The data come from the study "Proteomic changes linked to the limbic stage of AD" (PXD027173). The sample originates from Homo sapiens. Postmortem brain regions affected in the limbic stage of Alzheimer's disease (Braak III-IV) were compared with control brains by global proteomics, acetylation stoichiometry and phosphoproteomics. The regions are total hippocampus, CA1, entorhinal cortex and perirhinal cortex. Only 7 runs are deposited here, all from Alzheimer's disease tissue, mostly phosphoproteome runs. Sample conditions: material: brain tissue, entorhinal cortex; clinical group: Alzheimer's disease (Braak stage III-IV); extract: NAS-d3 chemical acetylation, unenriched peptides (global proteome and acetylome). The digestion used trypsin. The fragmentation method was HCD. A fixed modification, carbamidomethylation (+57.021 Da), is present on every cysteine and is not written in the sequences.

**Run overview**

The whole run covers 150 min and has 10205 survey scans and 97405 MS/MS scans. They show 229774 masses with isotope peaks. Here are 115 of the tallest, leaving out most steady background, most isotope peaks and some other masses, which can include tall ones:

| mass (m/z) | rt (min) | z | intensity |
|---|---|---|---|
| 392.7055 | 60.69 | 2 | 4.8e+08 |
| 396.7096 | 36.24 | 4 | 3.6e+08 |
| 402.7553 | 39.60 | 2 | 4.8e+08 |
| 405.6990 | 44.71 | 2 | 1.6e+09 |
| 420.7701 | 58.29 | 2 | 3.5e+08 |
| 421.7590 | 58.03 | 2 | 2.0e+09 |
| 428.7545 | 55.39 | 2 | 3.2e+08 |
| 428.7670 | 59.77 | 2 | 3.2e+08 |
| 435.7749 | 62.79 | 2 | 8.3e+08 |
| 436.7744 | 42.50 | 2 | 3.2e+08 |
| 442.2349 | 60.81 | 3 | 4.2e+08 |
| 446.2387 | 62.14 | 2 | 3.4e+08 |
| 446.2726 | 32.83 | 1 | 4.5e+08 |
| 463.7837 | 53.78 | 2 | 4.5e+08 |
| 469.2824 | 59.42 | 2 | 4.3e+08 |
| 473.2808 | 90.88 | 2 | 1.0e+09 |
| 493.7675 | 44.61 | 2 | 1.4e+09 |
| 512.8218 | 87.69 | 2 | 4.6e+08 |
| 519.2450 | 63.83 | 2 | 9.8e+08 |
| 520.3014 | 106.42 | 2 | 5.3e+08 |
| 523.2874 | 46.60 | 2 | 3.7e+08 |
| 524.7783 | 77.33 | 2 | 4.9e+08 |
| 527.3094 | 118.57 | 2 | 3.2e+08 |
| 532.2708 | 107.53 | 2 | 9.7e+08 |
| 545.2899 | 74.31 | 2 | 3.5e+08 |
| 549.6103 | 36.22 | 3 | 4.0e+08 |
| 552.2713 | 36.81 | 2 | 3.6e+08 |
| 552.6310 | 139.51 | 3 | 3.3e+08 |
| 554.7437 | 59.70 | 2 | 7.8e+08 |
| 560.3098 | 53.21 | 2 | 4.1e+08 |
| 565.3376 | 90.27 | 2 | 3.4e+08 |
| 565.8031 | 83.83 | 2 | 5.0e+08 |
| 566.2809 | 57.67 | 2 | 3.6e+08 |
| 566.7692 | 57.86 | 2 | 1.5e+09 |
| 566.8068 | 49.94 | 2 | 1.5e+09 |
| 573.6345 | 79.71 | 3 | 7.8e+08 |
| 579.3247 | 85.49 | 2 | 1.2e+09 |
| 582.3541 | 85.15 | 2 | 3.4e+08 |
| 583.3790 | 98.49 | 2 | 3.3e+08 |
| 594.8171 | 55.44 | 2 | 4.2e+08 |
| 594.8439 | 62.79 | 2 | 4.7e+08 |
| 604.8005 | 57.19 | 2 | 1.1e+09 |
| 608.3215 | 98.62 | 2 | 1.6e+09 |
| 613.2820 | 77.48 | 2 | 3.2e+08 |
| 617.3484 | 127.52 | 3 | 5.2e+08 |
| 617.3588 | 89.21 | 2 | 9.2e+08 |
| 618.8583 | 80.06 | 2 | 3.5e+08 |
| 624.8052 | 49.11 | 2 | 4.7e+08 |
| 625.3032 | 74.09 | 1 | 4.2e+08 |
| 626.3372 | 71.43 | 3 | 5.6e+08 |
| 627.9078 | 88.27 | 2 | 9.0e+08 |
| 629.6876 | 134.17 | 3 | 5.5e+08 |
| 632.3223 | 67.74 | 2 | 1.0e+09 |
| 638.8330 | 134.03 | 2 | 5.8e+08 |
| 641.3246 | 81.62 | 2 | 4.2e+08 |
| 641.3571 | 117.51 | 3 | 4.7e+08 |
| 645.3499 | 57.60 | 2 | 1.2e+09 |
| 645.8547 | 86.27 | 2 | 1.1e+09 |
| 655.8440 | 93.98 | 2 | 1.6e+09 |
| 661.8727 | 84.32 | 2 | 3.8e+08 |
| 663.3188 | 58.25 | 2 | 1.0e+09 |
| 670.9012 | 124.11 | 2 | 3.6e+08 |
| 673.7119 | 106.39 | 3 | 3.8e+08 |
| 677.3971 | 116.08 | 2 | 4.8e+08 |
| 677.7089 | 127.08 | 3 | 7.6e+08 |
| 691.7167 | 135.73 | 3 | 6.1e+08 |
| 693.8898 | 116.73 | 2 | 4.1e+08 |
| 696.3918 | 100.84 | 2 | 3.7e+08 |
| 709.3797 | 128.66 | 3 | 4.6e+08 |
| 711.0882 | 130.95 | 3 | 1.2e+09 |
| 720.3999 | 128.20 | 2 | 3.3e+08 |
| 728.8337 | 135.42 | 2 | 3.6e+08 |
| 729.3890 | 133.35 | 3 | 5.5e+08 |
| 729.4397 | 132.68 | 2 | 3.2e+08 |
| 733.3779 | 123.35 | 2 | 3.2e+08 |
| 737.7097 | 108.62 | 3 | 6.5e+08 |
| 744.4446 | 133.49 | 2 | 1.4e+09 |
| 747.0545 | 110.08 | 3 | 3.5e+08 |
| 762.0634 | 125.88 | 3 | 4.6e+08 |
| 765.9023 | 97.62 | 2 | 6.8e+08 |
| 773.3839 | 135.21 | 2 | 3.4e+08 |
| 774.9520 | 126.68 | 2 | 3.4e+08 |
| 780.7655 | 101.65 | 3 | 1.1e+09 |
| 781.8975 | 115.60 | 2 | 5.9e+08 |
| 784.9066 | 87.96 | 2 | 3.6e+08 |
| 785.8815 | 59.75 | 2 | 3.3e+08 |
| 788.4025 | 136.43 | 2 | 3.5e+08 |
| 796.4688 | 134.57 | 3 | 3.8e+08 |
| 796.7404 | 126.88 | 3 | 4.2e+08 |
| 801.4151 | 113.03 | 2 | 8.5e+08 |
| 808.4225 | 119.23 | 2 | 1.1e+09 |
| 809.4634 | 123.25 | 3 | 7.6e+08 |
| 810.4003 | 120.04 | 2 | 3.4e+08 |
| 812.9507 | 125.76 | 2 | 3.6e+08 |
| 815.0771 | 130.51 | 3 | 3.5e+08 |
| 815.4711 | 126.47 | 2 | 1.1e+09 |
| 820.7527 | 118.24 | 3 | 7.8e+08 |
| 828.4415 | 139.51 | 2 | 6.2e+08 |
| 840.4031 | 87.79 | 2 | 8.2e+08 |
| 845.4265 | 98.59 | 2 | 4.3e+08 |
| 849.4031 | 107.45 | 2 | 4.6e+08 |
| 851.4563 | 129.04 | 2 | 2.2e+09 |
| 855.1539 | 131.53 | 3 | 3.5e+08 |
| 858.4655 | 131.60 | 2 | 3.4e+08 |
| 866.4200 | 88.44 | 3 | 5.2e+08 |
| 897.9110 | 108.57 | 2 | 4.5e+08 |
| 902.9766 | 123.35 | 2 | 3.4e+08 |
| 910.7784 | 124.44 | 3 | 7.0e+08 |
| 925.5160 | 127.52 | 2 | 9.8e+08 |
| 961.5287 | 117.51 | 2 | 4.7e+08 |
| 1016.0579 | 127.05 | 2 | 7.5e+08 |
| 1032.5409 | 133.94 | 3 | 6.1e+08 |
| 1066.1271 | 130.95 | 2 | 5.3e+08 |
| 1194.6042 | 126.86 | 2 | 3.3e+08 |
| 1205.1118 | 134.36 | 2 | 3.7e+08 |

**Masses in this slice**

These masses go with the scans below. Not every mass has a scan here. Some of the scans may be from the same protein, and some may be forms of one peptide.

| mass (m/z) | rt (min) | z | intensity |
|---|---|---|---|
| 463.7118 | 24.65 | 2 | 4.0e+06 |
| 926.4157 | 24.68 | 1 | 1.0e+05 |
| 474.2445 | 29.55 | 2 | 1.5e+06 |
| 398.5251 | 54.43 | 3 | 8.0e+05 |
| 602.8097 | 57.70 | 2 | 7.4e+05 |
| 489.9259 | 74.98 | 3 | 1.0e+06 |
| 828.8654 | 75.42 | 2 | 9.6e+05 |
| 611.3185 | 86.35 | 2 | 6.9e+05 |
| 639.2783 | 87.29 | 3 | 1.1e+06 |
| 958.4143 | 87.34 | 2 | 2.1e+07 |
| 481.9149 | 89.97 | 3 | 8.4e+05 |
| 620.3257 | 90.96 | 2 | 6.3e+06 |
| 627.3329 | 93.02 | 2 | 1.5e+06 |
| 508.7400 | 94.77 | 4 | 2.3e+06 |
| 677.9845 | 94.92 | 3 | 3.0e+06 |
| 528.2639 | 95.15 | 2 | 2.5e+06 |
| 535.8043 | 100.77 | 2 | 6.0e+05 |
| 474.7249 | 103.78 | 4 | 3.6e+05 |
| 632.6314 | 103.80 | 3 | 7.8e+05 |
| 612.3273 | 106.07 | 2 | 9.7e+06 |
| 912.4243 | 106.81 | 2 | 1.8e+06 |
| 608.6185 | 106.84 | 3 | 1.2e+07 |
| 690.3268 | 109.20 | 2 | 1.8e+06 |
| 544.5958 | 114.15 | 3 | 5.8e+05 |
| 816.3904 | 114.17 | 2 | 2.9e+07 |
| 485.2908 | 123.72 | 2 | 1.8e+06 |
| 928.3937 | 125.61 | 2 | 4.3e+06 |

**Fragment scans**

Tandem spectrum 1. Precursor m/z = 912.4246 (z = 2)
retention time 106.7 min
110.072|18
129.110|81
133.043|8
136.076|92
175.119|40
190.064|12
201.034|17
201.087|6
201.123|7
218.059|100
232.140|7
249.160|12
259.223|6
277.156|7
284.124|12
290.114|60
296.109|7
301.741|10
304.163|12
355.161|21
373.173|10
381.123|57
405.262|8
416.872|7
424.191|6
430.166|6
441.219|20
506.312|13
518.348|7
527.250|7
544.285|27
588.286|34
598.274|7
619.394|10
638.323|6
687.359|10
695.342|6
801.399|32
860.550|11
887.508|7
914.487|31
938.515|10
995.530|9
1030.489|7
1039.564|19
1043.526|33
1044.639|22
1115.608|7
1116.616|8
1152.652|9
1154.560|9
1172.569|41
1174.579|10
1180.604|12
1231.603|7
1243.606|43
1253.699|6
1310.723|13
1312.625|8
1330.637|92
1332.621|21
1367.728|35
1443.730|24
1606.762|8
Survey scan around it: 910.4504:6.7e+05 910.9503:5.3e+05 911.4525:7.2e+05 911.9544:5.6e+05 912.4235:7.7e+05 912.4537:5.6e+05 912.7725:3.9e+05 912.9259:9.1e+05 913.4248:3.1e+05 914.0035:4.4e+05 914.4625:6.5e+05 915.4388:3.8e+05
Interpretation: GCYLSAEELNVFHER (high)
From: Guanine deaminase (GDA, Q9Y2T3)
Fragment matches:
  175.119 y1
  304.163 y2
  441.219 y3
  588.286 y4
  687.359 y5
  801.399 y6
  914.487 y7
  1043.526 y8
  1172.569 y9
  1243.606 y10
  1330.637 y11
  1443.730 y12
  218.059 b2
  381.123 b3
  424.191 y3-NH3
  1154.560 y9-H2O
  1312.625 y11-H2O
  190.064 a2
  201.087 internal-AE
  201.123 internal-LS
  249.160 internal-YL-CO
  277.156 internal-YL
  110.072 imm(H)
  133.043 imm(C(cam))
  136.076 imm(Y)

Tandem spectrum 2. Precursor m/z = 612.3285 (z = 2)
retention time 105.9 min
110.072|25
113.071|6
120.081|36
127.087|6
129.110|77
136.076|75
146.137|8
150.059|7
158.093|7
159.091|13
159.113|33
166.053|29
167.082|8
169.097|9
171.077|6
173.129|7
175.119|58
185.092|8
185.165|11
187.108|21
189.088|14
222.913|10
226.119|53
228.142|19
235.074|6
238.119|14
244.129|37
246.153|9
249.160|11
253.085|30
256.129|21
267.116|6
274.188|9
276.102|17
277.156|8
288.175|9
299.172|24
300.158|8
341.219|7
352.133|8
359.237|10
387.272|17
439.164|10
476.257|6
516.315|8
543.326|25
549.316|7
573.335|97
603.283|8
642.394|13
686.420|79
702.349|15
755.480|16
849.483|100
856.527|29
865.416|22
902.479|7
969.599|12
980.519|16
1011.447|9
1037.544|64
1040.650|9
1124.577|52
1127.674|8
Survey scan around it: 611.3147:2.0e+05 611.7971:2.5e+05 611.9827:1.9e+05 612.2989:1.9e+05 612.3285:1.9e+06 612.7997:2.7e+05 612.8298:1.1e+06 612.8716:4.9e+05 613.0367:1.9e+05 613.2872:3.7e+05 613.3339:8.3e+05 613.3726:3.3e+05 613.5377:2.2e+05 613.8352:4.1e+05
Interpretation: VSGMYLGELVR (high)
From: Hexokinase-1 (HK1, P19367)
Fragment matches:
  175.119 y1
  274.188 y2
  387.272 y3
  516.315 y4
  573.335 y5
  686.420 y6
  849.483 y7
  980.519 y8
  1037.544 y9
  1124.577 y10
  187.108 b2
  244.129 b3
  158.093 y1-NH3
  169.097 b2-H2O
  226.119 b3-H2O
  159.113 a2
  249.160 internal-YL-CO
  276.102 internal-SGM
  277.156 internal-YL
  300.158 internal-LGE
  352.133 internal-GMY
  439.164 internal-SGMY
  136.076 imm(Y)

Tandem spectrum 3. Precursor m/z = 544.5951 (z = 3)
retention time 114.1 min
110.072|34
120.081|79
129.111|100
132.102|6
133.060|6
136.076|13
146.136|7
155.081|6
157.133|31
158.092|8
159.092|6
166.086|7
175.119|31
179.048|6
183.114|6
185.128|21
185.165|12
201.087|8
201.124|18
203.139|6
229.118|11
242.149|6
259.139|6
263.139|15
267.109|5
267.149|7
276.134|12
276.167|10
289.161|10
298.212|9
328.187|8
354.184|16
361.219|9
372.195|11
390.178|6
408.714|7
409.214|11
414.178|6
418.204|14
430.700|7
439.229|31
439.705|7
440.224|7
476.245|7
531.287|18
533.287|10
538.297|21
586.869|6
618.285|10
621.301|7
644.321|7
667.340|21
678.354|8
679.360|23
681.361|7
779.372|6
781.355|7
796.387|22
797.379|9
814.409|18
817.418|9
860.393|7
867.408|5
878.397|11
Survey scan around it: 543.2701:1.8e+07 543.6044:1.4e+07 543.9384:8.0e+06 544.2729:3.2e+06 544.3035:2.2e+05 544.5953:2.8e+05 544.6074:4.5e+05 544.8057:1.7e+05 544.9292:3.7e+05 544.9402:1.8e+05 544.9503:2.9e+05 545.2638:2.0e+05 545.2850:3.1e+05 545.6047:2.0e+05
Interpretation: FQNIDFAEEVYTR (high)
From: Guanine deaminase (GDA, Q9Y2T3)
Fragment matches:
  175.119 y1
  276.167 y2
  439.229 y3
  538.297 y4
  667.340 y5
  796.387 y6
  276.134 b2
  390.178 b3
  618.285 b5
  158.092 y1-NH3
  259.139 y2-NH3
  120.081 imm(F)
  136.076 imm(Y)

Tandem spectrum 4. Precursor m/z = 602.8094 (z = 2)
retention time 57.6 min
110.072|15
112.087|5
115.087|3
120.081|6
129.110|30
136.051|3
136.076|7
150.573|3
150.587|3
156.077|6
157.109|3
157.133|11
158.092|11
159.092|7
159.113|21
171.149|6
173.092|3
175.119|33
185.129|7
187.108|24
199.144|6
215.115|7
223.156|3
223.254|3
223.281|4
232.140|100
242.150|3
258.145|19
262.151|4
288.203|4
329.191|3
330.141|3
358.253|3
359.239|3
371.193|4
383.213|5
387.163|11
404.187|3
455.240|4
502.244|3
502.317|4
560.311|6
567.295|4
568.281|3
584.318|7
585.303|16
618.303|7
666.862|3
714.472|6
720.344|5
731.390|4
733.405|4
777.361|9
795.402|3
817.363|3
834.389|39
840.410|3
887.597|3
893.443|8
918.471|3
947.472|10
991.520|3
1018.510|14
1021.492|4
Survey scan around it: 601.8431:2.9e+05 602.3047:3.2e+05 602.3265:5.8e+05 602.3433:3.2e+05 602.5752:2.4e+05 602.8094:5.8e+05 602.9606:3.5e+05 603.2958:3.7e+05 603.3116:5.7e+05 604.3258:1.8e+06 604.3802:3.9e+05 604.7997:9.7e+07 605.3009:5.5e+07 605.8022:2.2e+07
Interpretation: SVALGGCGQLSR (high)
From: F-box/LRR-repeat protein 15 (FBXL15, Q9H469)
Fragment matches:
  175.119 y1
  262.151 y2
  560.311 y5
  720.344 y6
  777.361 y7
  834.389 y8
  947.472 y9
  1018.510 y10
  187.108 b2
  258.145 b3
  157.109 y1-H2O
  158.092 y1-NH3
  817.363 y8-NH3
  159.113 a2
  242.150 internal-ALG
  112.087 imm(R-NH3)

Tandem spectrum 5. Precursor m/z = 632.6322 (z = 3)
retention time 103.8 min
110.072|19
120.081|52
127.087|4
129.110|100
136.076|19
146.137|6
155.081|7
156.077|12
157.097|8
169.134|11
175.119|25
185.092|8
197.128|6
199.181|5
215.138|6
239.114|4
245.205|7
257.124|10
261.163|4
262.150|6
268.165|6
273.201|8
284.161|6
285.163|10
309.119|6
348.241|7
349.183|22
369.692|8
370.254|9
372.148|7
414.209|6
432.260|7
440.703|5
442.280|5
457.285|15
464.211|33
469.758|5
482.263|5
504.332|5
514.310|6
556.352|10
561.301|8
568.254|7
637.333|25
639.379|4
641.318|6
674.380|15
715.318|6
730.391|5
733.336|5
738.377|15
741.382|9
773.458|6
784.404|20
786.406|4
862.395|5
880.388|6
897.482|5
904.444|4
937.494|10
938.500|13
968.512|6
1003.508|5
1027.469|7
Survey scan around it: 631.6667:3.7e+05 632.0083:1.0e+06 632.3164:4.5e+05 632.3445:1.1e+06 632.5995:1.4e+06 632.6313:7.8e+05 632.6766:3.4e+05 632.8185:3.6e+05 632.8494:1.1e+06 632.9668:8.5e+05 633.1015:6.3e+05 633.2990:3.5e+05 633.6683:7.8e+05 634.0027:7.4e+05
Interpretation: ELSHHEFFMPGLVDTH (high)
From: Guanine deaminase (GDA, Q9Y2T3)
Fragment matches:
  156.077 y1
  257.124 y2
  372.148 y3
  641.318 y6
  738.377 y7
  369.692 y7²⁺
  733.336 b6
  880.388 b7
  440.703 b7²⁺
  1027.469 b8
  239.114 y2-H2O
  715.318 b6-H2O
  862.395 b7-H2O
  215.138 a2
  268.165 internal-PGL
  482.263 internal-PGLVD
  110.072 imm(H)
  120.081 imm(F)

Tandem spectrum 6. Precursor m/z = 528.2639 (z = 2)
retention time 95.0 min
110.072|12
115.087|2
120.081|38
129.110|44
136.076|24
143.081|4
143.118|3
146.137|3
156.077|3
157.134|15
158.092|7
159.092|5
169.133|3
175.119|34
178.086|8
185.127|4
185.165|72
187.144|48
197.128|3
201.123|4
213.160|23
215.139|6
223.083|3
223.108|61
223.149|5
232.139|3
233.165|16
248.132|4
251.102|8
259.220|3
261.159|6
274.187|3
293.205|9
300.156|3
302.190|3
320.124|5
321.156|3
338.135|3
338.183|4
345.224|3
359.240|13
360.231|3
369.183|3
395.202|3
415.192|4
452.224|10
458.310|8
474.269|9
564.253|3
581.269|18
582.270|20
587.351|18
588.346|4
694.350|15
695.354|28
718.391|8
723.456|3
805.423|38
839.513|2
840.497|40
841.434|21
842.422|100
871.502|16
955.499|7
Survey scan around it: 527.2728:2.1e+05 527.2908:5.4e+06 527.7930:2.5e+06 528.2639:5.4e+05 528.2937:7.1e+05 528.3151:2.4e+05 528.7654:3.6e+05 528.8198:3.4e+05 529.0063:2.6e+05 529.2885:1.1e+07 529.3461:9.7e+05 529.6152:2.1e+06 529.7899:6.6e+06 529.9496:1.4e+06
Interpretation: SYSMLDAIR (high)
From: Guanine deaminase (GDA, Q9Y2T3)
Fragment matches:
  175.119 y1
  359.240 y3
  474.269 y4
  587.351 y5
  718.391 y6
  805.423 y7
  251.102 b2
  338.135 b3
  158.092 y1-NH3
  320.124 b3-H2O
  564.253 b5-H2O
  223.108 a2
  300.156 internal-LDA
  136.076 imm(Y)

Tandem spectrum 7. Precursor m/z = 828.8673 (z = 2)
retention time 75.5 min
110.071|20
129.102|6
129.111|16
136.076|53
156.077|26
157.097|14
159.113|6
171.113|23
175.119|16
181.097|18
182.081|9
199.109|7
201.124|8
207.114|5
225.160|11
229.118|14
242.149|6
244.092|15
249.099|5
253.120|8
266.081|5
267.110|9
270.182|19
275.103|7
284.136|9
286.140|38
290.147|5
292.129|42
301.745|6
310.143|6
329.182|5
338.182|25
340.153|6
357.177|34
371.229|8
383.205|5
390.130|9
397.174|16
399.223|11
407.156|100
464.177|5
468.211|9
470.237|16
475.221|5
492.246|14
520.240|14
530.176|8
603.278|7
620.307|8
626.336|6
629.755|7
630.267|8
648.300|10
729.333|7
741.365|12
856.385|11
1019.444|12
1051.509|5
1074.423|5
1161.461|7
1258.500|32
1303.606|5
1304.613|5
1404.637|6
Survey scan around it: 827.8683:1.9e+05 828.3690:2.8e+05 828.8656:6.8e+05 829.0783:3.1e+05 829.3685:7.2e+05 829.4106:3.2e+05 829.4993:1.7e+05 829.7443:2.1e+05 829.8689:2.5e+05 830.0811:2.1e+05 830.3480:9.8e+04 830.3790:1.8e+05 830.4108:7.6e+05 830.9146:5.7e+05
Interpretation: LGVEPSDDDCVSVQH (high)
From: Hexokinase-1 (HK1, P19367)
Fragment matches:
  156.077 y1
  284.136 y2
  383.205 y3
  470.237 y4
  729.333 y6
  1074.423 y9
  1258.500 y11
  629.755 y11²⁺
  171.113 b2
  270.182 b3
  399.223 b4
  267.110 y2-NH3
  371.229 a4
  286.140 internal-GVE
  530.176 internal-PSDDD
  110.071 imm(H)

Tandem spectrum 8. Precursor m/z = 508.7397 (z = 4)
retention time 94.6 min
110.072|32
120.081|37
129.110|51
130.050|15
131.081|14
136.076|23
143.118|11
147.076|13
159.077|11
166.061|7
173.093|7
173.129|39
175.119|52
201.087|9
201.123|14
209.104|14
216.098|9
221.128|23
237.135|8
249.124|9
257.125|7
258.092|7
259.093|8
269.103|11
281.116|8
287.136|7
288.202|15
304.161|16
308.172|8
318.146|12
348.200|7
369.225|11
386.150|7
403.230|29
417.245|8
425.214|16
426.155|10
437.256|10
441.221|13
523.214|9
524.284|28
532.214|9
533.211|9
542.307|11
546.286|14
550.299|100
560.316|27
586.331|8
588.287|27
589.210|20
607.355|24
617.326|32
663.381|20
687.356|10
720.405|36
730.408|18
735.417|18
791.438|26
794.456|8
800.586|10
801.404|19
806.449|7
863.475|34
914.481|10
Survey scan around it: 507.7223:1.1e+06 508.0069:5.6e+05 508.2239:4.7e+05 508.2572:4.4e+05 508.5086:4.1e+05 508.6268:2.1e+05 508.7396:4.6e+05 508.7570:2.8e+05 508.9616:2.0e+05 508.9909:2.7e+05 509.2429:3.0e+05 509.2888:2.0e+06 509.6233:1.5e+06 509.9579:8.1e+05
Against scan 1, this peptide measures about 208.10 Da heavier. The peaks in common include scan 1's y1, y2, y3, y4, y5, y6 and y7. Moved by the same mass: scan 1's b2 to 426.155 (b4 here), b3 to 589.210 (b5 here).
Interpretation: AHGCYLSAEELNVFHER (high)
From: Guanine deaminase (GDA, Q9Y2T3)
Fragment matches:
  175.119 y1
  304.161 y2
  441.221 y3
  588.287 y4
  687.356 y5
  801.404 y6
  914.481 y7
  209.104 b2
  426.155 b4
  589.210 b5
  287.136 y2-NH3
  110.072 imm(H)
  120.081 imm(F)
  136.076 imm(Y)

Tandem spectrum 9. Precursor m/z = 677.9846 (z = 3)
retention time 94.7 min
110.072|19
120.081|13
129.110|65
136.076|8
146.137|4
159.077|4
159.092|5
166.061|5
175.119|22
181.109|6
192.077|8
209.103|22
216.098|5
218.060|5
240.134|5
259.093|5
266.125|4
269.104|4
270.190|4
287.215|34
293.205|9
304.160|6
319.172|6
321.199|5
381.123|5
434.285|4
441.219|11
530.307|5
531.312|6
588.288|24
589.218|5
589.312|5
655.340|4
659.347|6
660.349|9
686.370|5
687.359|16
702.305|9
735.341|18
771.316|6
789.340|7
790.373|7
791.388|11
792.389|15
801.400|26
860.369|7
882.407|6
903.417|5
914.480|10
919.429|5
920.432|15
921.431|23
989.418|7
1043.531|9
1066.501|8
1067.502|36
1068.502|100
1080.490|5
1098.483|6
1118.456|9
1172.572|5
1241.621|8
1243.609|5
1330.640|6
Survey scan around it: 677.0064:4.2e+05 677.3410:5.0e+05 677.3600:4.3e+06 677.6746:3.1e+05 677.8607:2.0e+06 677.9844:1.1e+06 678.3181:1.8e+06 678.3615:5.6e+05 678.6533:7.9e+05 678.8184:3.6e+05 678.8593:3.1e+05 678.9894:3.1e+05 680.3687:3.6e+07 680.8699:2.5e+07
The same neutral mass as scan 8, at another charge and at about the same time. The peaks in common include scan 8's b5, y1, y2, y3, y4, y5, y6 and y7.
Interpretation: AHGCYLSAEELNVFHER (high)
From: Guanine deaminase (GDA, Q9Y2T3)
Fragment matches:
  175.119 y1
  304.160 y2
  441.219 y3
  588.288 y4
  687.359 y5
  801.400 y6
  914.480 y7
  1043.531 y8
  1172.572 y9
  1243.609 y10
  1330.640 y11
  209.103 b2
  266.125 b3
  589.218 b5
  702.305 b6
  789.340 b7
  860.369 b8
  989.418 b9
  1118.456 b10
  903.417 y15-H2O²⁺
  771.316 b7-H2O
  181.109 a2
  381.123 internal-GCY
  110.072 imm(H)
  120.081 imm(F)
  136.076 imm(Y)

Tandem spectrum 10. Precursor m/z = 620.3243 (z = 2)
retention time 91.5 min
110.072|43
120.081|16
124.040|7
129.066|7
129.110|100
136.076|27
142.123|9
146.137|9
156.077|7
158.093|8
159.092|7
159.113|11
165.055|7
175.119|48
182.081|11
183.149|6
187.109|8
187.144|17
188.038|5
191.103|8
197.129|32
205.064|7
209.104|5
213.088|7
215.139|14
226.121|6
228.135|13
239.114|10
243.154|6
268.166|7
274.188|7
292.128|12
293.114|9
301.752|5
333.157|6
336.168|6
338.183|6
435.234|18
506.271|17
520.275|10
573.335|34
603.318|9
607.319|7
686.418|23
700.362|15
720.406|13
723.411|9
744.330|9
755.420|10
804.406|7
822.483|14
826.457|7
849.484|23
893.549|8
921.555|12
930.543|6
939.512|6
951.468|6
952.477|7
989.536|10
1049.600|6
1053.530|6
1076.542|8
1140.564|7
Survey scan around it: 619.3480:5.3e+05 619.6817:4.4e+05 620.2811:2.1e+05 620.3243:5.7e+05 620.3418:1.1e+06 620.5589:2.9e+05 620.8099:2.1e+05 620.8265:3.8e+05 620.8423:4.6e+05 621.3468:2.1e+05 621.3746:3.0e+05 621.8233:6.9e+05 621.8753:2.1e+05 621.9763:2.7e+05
Against scan 2, the neutral mass is about 15.99 Da heavier. The peaks in common include that scan's b2, y1, y2, y5, y6 and y7. Moved by the same mass: scan 2's y9 to 1053.530, y10 to 1140.564.
Interpretation: VSGM[Oxidation]YLGELVR (high)
From: Hexokinase-1 (HK1, P19367)
Fragment matches:
  175.119 y1
  274.188 y2
  573.335 y5
  686.418 y6
  849.484 y7
  1053.530 y9
  1140.564 y10
  187.109 b2
  158.093 y1-NH3
  989.536 y9-CH4SO
  226.121 b3-H2O
  159.113 a2
  136.076 imm(Y)

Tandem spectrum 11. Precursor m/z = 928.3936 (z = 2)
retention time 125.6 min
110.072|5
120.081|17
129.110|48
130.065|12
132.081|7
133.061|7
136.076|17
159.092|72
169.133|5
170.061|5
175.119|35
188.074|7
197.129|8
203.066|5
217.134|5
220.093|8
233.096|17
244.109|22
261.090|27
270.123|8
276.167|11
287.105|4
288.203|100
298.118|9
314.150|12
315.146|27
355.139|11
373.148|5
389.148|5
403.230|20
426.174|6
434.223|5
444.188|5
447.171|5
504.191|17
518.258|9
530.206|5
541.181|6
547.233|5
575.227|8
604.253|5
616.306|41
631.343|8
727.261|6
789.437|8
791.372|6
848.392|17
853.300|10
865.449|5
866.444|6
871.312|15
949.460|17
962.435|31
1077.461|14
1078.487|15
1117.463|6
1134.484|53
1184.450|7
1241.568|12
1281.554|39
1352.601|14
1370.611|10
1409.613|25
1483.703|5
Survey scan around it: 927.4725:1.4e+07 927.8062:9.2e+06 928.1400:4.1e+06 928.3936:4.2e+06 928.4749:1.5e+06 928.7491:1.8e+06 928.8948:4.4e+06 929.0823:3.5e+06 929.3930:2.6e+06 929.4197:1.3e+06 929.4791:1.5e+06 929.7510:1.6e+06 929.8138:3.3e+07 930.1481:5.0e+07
Interpretation: MEWGAFGDNGCLDDIR (high)
From: Hexokinase-1 (HK1, P19367)
Fragment matches:
  175.119 y1
  288.203 y2
  403.230 y3
  518.258 y4
  631.343 y5
  791.372 y6
  848.392 y7
  962.435 y8
  1077.461 y9
  1134.484 y10
  1281.554 y11
  1352.601 y12
  1409.613 y13
  261.090 b2
  447.171 b3
  504.191 b4
  575.227 b5
  1117.463 y10-NH3
  233.096 a2
  547.233 a5
  244.109 internal-WG
  315.146 internal-WGA
  355.139 internal-EWG-H2O
  373.148 internal-EWG
  389.148 internal-CLD
  444.188 internal-EWGA
  120.081 imm(F)
  159.092 imm(W)

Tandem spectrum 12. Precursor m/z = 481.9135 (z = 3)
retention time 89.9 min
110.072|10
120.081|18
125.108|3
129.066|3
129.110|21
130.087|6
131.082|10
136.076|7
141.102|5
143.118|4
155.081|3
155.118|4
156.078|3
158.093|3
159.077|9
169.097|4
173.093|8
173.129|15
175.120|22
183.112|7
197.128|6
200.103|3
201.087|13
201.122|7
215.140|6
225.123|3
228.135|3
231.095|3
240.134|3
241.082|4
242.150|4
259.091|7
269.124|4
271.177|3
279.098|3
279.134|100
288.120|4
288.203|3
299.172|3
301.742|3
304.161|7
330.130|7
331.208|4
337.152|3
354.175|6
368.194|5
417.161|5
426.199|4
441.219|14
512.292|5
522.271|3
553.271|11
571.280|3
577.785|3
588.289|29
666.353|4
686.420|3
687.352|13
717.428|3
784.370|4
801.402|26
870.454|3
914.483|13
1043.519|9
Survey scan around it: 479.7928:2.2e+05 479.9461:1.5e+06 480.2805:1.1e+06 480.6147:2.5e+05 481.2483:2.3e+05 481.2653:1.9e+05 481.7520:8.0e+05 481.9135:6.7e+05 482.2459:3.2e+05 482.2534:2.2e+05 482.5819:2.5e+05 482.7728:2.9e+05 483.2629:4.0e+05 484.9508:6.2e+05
Relative to scan 1, this peptide measures about 380.12 Da lighter. The peaks in common include that scan's y1, y2, y3, y4, y5, y6, y7 and y8.
Interpretation: LSAEELNVFHER (high)
From: Guanine deaminase (GDA, Q9Y2T3)
Fragment matches:
  175.120 y1
  304.161 y2
  441.219 y3
  588.289 y4
  687.352 y5
  801.402 y6
  914.483 y7
  1043.519 y8
  522.271 y8²⁺
  201.122 b2
  158.093 y1-NH3
  784.370 y6-NH3
  577.785 y9-H2O²⁺
  183.112 b2-H2O
  173.129 a2
  288.120 internal-SAE
  330.130 internal-AEE
  417.161 internal-SAEE
  110.072 imm(H)
  120.081 imm(F)

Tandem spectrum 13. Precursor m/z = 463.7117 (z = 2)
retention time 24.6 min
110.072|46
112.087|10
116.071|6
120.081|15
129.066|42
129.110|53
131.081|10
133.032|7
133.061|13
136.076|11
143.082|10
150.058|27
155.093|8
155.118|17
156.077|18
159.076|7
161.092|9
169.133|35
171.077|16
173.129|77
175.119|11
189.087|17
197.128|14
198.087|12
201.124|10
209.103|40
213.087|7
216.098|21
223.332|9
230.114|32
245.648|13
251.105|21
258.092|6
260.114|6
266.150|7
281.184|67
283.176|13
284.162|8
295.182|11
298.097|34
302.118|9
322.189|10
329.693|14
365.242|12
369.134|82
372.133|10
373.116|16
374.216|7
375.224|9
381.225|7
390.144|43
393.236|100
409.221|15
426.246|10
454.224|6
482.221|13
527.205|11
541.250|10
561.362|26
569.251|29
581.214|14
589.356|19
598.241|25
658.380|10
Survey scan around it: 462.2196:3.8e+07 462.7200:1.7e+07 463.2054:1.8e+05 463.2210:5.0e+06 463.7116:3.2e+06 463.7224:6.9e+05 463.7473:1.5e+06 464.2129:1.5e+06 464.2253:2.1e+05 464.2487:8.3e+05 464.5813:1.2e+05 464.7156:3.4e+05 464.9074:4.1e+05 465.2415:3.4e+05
Interpretation: GASIAHCPN (high)
From: Guanine deaminase (GDA, Q9Y2T3)
Fragment matches:
  133.061 y1
  230.114 y2
  390.144 y3
  527.205 y4
  598.241 y5
  129.066 b2
  216.098 b3
  213.087 y2-NH3
  372.133 y3-H2O
  373.116 y3-NH3
  581.214 y5-NH3
  198.087 b3-H2O
  322.189 internal-IAH
  369.134 internal-AHC
  409.221 internal-SIAH
  482.221 internal-IAHC
  110.072 imm(H)

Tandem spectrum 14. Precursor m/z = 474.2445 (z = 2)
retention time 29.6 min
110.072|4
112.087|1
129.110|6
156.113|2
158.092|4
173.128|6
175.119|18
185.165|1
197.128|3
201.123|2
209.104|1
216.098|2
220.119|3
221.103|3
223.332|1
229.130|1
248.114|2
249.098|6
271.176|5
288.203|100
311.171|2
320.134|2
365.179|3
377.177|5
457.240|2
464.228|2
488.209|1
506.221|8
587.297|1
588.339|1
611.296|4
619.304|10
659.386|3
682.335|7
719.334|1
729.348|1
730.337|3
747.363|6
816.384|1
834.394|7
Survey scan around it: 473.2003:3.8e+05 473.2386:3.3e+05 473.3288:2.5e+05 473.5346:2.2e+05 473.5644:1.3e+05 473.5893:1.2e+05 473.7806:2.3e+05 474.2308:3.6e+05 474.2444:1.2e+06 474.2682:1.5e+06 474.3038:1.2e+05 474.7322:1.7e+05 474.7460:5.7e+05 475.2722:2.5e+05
Interpretation: LSQIESDR (high)
From: Hexokinase-1 (HK1, P19367) (or a close relative)
Fragment matches:
  175.119 y1
  377.177 y3
  506.221 y4
  619.304 y5
  747.363 y6
  834.394 y7
  201.123 b2
  158.092 y1-NH3
  488.209 y4-H2O
  729.348 y6-H2O
  730.337 y6-NH3
  365.179 y6-H2O²⁺
  816.384 y7-H2O
  311.171 b3-H2O
  173.128 a2
  112.087 imm(R-NH3)

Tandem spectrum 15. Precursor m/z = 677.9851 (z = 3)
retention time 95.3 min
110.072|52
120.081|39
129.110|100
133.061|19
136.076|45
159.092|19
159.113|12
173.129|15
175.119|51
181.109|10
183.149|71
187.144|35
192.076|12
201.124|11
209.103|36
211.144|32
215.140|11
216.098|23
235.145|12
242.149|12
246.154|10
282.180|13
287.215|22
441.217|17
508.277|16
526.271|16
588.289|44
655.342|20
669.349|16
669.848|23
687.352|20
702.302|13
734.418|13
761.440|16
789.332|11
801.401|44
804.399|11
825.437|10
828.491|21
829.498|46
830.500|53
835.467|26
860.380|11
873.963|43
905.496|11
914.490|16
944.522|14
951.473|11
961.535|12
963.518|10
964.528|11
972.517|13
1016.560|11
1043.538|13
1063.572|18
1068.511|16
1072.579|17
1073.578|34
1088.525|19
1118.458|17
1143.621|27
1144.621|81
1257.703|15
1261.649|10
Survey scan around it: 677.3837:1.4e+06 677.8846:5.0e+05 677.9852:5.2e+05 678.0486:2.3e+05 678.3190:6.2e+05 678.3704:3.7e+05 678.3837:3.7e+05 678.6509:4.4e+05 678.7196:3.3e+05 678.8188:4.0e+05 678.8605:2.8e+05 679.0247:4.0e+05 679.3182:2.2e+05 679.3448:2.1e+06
The same precursor as scan 9. Recurring here: scan 9's b10, y1, y3, y4, y5, y6, y7 and y8.
Interpretation: AHGCYLSAEELNVFHER (high)
From: Guanine deaminase (GDA, Q9Y2T3)
Fragment matches:
  175.119 y1
  441.217 y3
  588.289 y4
  687.352 y5
  801.401 y6
  914.490 y7
  1043.538 y8
  209.103 b2
  702.302 b6
  789.332 b7
  860.380 b8
  1118.458 b10
  669.349 y5-H2O
  181.109 a2
  110.072 imm(H)
  120.081 imm(F)
  136.076 imm(Y)

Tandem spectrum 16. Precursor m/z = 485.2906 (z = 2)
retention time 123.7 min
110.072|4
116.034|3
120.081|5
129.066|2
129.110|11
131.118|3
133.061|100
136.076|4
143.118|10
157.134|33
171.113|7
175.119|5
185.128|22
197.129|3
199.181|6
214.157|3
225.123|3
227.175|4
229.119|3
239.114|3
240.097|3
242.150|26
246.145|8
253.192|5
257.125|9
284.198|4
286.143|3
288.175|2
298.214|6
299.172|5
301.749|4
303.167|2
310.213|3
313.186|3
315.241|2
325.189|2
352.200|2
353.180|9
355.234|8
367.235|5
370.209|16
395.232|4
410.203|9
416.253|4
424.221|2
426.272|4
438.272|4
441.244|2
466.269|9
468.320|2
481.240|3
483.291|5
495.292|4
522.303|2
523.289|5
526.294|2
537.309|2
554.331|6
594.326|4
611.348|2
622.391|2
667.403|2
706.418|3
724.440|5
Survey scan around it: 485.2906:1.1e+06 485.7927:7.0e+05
Interpretation: AILQQLGLN (high)
From: Hexokinase-1 (HK1, P19367)
Fragment matches:
  133.061 y1
  246.145 y2
  303.167 y3
  416.253 y4
  185.128 b2
  298.214 b3
  426.272 b4
  554.331 b5
  724.440 b7
  116.034 y1-NH3
  229.119 y2-NH3
  286.143 y3-NH3
  537.309 b5-NH3
  706.418 b7-H2O
  157.134 a2
  143.118 internal-LG-CO
  171.113 internal-LG
  199.181 internal-IL-CO
  214.157 internal-LQ-CO
  227.175 internal-IL
  242.150 internal-LQ
  257.125 internal-QQ
  284.198 internal-LGL
  299.172 internal-QLG
  355.234 internal-ILQ
  370.209 internal-LQQ
  483.291 internal-ILQQ

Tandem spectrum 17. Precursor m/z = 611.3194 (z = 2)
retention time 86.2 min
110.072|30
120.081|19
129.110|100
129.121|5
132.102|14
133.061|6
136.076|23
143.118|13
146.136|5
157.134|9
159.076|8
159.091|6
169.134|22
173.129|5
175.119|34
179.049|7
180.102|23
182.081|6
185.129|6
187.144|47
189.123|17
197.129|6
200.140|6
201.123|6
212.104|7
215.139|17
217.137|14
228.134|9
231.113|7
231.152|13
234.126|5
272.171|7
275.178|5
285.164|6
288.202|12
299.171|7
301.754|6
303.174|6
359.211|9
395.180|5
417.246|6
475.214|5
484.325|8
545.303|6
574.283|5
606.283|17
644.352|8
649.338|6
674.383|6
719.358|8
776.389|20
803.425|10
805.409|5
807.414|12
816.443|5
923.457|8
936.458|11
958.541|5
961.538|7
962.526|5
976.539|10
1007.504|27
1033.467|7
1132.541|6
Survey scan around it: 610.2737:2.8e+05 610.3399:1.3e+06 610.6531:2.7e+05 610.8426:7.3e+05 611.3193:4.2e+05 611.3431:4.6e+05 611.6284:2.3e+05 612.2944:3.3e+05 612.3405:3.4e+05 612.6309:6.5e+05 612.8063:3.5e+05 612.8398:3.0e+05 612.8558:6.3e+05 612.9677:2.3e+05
Interpretation: TLAEYCPVLR (high)
From: F-box/LRR-repeat protein 15 (FBXL15, Q9H469)
Fragment matches:
  175.119 y1
  288.202 y2
  484.325 y4
  644.352 y5
  807.414 y6
  936.458 y7
  1007.504 y8
  215.139 b2
  197.129 b2-H2O
  187.144 a2
  136.076 imm(Y)

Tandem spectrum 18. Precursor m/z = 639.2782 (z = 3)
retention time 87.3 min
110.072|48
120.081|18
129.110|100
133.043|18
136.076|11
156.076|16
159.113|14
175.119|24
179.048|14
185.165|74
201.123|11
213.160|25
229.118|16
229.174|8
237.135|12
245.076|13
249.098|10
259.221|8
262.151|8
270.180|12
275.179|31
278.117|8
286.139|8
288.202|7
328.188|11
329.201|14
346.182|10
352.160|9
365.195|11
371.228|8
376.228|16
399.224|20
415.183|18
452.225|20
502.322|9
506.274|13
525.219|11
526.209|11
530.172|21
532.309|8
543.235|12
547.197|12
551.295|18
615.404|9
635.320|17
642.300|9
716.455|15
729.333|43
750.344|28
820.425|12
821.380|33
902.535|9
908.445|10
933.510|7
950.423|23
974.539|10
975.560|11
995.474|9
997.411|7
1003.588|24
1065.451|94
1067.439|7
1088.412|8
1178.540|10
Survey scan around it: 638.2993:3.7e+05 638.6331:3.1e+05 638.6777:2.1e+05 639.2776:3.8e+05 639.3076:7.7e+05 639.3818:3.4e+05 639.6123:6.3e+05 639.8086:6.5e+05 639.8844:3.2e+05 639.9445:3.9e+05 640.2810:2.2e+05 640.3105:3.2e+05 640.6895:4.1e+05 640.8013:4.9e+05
Compared with scan 7, the neutral mass is about 259.09 Da heavier. Shared peaks include scan 7's b3 and b4. Moved by the same mass: scan 7's y2 to 543.235 (y4 here), y3 to 642.300 (y5 here), y4 to 729.333 (y6 here).
Interpretation: LGVEPSDDDCVSVQHVC (high)
From: Hexokinase-1 (HK1, P19367)
Fragment matches:
  179.048 y1
  278.117 y2
  415.183 y3
  543.235 y4
  642.300 y5
  729.333 y6
  270.180 b3
  399.224 b4
  1088.412 b10
  526.209 y4-NH3
  371.228 a4
  110.072 imm(H)
  133.043 imm(C(cam))

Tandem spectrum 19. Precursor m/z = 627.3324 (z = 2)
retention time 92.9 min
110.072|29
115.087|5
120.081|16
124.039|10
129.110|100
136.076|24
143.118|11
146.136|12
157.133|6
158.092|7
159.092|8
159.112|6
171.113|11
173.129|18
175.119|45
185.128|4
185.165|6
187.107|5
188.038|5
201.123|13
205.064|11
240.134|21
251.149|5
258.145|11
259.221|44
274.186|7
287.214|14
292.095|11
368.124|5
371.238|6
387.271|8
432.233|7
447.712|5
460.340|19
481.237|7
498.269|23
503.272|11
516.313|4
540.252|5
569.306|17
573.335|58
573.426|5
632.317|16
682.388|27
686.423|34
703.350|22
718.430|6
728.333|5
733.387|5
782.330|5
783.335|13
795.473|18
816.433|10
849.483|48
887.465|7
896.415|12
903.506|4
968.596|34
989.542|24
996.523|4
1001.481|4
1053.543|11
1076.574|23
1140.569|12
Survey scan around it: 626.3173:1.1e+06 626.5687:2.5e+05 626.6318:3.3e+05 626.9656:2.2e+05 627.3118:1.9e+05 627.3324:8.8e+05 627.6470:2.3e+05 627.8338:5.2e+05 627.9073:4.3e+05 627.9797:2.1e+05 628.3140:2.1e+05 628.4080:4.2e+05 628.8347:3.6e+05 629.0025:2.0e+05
Interpretation: ISGM[Oxidation]YLGEIVR (high)
From: Hexokinase-1 (HK1, P19367) (or a close relative)
Fragment matches:
  175.119 y1
  274.186 y2
  387.271 y3
  516.313 y4
  573.335 y5
  686.423 y6
  849.483 y7
  996.523 y8
  1053.543 y9
  1140.569 y10
  201.123 b2
  258.145 b3
  158.092 y1-NH3
  989.542 y9-CH4SO
  1076.574 y10-CH4SO
  240.134 b3-H2O
  173.129 a2
  292.095 internal-SGM[Oxidation]
  136.076 imm(Y)

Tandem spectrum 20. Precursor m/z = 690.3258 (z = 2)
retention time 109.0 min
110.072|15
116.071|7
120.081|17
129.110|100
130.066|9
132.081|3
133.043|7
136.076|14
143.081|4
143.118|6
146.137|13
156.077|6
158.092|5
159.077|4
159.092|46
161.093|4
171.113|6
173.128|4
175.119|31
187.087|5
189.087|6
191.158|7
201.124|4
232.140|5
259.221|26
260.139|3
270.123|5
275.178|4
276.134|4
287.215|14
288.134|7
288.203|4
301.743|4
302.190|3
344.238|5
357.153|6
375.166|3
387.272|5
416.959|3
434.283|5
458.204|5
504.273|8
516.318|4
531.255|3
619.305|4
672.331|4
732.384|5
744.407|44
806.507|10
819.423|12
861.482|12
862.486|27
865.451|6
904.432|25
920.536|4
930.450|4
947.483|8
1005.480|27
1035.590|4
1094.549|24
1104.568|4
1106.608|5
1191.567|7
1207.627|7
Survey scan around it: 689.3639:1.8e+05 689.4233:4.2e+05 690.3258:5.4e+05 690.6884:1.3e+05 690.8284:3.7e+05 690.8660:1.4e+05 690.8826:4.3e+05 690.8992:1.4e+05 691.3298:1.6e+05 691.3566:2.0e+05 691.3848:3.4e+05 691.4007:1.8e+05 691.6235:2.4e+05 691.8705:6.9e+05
Interpretation: STWTCPMEVLR (high)
From: Guanine deaminase (GDA, Q9Y2T3)
Fragment matches:
  175.119 y1
  288.203 y2
  387.272 y3
  516.318 y4
  744.407 y6
  904.432 y7
  1005.480 y8
  1191.567 y9
  189.087 b2
  375.166 b3
  158.092 y1-NH3
  357.153 b3-H2O
  458.204 b4-H2O
  161.093 a2
  133.043 imm(C(cam))
  159.092 imm(W)

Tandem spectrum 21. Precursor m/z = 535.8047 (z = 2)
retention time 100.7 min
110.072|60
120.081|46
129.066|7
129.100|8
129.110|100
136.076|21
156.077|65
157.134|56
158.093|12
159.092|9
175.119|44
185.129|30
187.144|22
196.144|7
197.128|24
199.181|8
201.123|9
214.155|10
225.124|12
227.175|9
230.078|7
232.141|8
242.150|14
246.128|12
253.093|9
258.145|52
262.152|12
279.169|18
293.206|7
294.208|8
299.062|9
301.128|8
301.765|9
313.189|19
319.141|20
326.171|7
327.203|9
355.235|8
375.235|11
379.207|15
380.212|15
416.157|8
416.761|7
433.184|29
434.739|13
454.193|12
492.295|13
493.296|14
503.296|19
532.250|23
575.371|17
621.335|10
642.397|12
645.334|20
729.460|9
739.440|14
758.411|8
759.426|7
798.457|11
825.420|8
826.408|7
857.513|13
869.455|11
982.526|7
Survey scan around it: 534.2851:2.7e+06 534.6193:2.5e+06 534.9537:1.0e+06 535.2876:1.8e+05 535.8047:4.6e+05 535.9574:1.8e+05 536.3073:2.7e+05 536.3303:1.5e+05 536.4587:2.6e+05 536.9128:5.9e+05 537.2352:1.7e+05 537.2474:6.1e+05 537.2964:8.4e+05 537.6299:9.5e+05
Interpretation: ALQLLVNYH (high)
From: Alpha-tocopherol transfer protein-like (TTPAL, Q9BTX7)
Fragment matches:
  156.077 y1
  319.141 y2
  433.184 y3
  532.250 y4
  645.334 y5
  758.411 y6
  185.129 b2
  313.189 b3
  301.128 y2-H2O
  416.157 y3-NH3
  869.455 y7-NH3
  982.526 y8-NH3
  157.134 a2
  327.203 internal-LVN
  355.235 internal-LQL
  110.072 imm(H)
  136.076 imm(Y)

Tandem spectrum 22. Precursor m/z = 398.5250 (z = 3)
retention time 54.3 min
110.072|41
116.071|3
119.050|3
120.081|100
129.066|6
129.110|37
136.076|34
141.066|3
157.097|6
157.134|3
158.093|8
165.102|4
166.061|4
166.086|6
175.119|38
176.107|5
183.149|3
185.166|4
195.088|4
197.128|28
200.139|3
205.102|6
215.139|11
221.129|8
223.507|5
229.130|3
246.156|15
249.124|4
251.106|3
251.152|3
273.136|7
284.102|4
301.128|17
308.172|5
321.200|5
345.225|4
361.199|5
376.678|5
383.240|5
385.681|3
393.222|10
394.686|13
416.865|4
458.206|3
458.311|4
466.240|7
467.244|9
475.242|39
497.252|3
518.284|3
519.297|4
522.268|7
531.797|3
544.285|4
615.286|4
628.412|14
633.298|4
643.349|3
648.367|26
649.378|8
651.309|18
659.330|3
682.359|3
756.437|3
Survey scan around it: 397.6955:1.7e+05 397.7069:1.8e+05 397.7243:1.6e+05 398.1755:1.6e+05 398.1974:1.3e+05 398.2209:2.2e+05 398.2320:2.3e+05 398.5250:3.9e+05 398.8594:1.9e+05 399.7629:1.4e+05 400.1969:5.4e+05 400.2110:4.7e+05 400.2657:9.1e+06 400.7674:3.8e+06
Interpretation: ELYHEEFAR (high)
From: Scinderin (SCIN, Q9Y6U3)
Fragment matches:
  175.119 y1
  246.156 y2
  393.222 y3
  522.268 y4
  651.309 y5
  394.686 y6²⁺
  158.093 y1-NH3
  229.130 y2-NH3
  633.298 y5-H2O
  385.681 y6-H2O²⁺
  215.139 a2
  273.136 internal-YH-CO
  301.128 internal-YH
  110.072 imm(H)
  120.081 imm(F)
  136.076 imm(Y)

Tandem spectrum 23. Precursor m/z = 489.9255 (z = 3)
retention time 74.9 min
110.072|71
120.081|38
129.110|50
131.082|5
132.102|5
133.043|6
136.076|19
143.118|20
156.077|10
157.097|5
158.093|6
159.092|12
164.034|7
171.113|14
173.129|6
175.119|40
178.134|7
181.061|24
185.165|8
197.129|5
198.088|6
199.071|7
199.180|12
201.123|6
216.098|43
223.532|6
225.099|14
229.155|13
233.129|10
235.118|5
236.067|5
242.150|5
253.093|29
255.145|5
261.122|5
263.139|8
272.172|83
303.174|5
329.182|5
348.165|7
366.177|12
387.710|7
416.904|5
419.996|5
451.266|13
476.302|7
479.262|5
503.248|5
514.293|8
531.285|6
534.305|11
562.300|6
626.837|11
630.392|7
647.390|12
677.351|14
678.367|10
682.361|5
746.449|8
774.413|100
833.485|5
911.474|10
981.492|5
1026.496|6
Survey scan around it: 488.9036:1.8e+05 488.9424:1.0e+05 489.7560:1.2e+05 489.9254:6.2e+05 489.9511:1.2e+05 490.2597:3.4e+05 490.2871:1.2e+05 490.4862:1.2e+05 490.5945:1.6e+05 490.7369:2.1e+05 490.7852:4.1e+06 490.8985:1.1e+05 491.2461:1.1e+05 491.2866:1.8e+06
Interpretation: SQLIDHPYLEPR (high)
From: Serine/threonine-protein phosphatase 2A activator (PTPA, Q15257)
Fragment matches:
  175.119 y1
  272.172 y2
  514.293 y4
  677.351 y5
  774.413 y6
  387.710 y6²⁺
  911.474 y7
  1026.496 y8
  626.837 y10²⁺
  216.098 b2
  329.182 b3
  158.093 y1-NH3
  255.145 y2-NH3
  682.361 y11-NH3²⁺
  198.088 b2-H2O
  199.071 b2-NH3
  225.099 internal-DH-CO
  233.129 internal-PY-CO
  235.118 internal-HP
  242.150 internal-QL
  253.093 internal-DH
  261.122 internal-PY
  366.177 internal-IDH
  479.262 internal-LIDH
  503.248 internal-PYLE
  110.072 imm(H)
  136.076 imm(Y)

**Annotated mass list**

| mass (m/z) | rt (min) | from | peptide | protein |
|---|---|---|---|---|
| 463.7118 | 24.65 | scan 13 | GASIAHCPN | GDA |
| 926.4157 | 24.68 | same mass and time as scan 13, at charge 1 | GASIAHCPN | GDA |
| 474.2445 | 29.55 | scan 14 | LSQIESDR | HK1 (or a close relative) |
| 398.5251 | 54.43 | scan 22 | ELYHEEFAR | SCIN |
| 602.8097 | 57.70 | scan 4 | SVALGGCGQLSR | FBXL15 |
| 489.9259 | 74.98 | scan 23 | SQLIDHPYLEPR | PTPA |
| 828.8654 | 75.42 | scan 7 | LGVEPSDDDCVSVQH | HK1 |
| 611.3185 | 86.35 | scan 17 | TLAEYCPVLR | FBXL15 |
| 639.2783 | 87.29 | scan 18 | LGVEPSDDDCVSVQHVC | HK1 |
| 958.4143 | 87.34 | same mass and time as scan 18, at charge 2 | LGVEPSDDDCVSVQHVC | HK1 |
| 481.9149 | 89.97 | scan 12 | LSAEELNVFHER | GDA |
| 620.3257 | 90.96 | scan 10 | VSGM[Oxidation]YLGELVR | HK1 |
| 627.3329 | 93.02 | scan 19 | ISGM[Oxidation]YLGEIVR | HK1 (or a close relative) |
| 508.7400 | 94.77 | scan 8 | AHGCYLSAEELNVFHER | GDA |
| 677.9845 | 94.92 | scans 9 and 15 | AHGCYLSAEELNVFHER | GDA |
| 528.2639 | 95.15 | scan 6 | SYSMLDAIR | GDA |
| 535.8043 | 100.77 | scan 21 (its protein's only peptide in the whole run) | ALQLLVNYH | TTPAL (rests on one peptide) |
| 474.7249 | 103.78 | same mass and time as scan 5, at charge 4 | ELSHHEFFMPGLVDTH | GDA |
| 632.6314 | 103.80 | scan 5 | ELSHHEFFMPGLVDTH | GDA |
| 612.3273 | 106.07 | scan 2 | VSGMYLGELVR | HK1 |
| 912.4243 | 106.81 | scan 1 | GCYLSAEELNVFHER | GDA |
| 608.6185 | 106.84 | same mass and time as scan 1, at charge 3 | GCYLSAEELNVFHER | GDA |
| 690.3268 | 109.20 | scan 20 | STWTCPMEVLR | GDA |
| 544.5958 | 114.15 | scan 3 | FQNIDFAEEVYTR | GDA |
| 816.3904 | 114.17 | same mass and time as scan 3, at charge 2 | FQNIDFAEEVYTR | GDA |
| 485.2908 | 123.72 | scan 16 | AILQQLGLN | HK1 |
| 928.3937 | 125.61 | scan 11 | MEWGAFGDNGCLDDIR | HK1 |

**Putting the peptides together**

- Scans 1, 3, 5, 6, 8, 9, 12, 13, 15 and 20: 8 peptides of Guanine deaminase (GDA, Q9Y2T3). These scans cover residues 20-30, 67-82, 114-126, 278-303 and 336-344 of its 454 residues.
- Scans 2, 7, 10, 11, 14, 16, 18 and 19: 7 peptides of Hexokinase-1 (HK1, P19367). These scans cover residues 297-307, 359-375, 707-722, 745-755, 787-794 and 802-810 of its 917 residues. 2 of the peptides could also come from a close relative.
- Scans 4 and 17: 2 peptides of F-box/LRR-repeat protein 15 (FBXL15, Q9H469). These scans cover residues 118-129 and 239-248 of its 300 residues.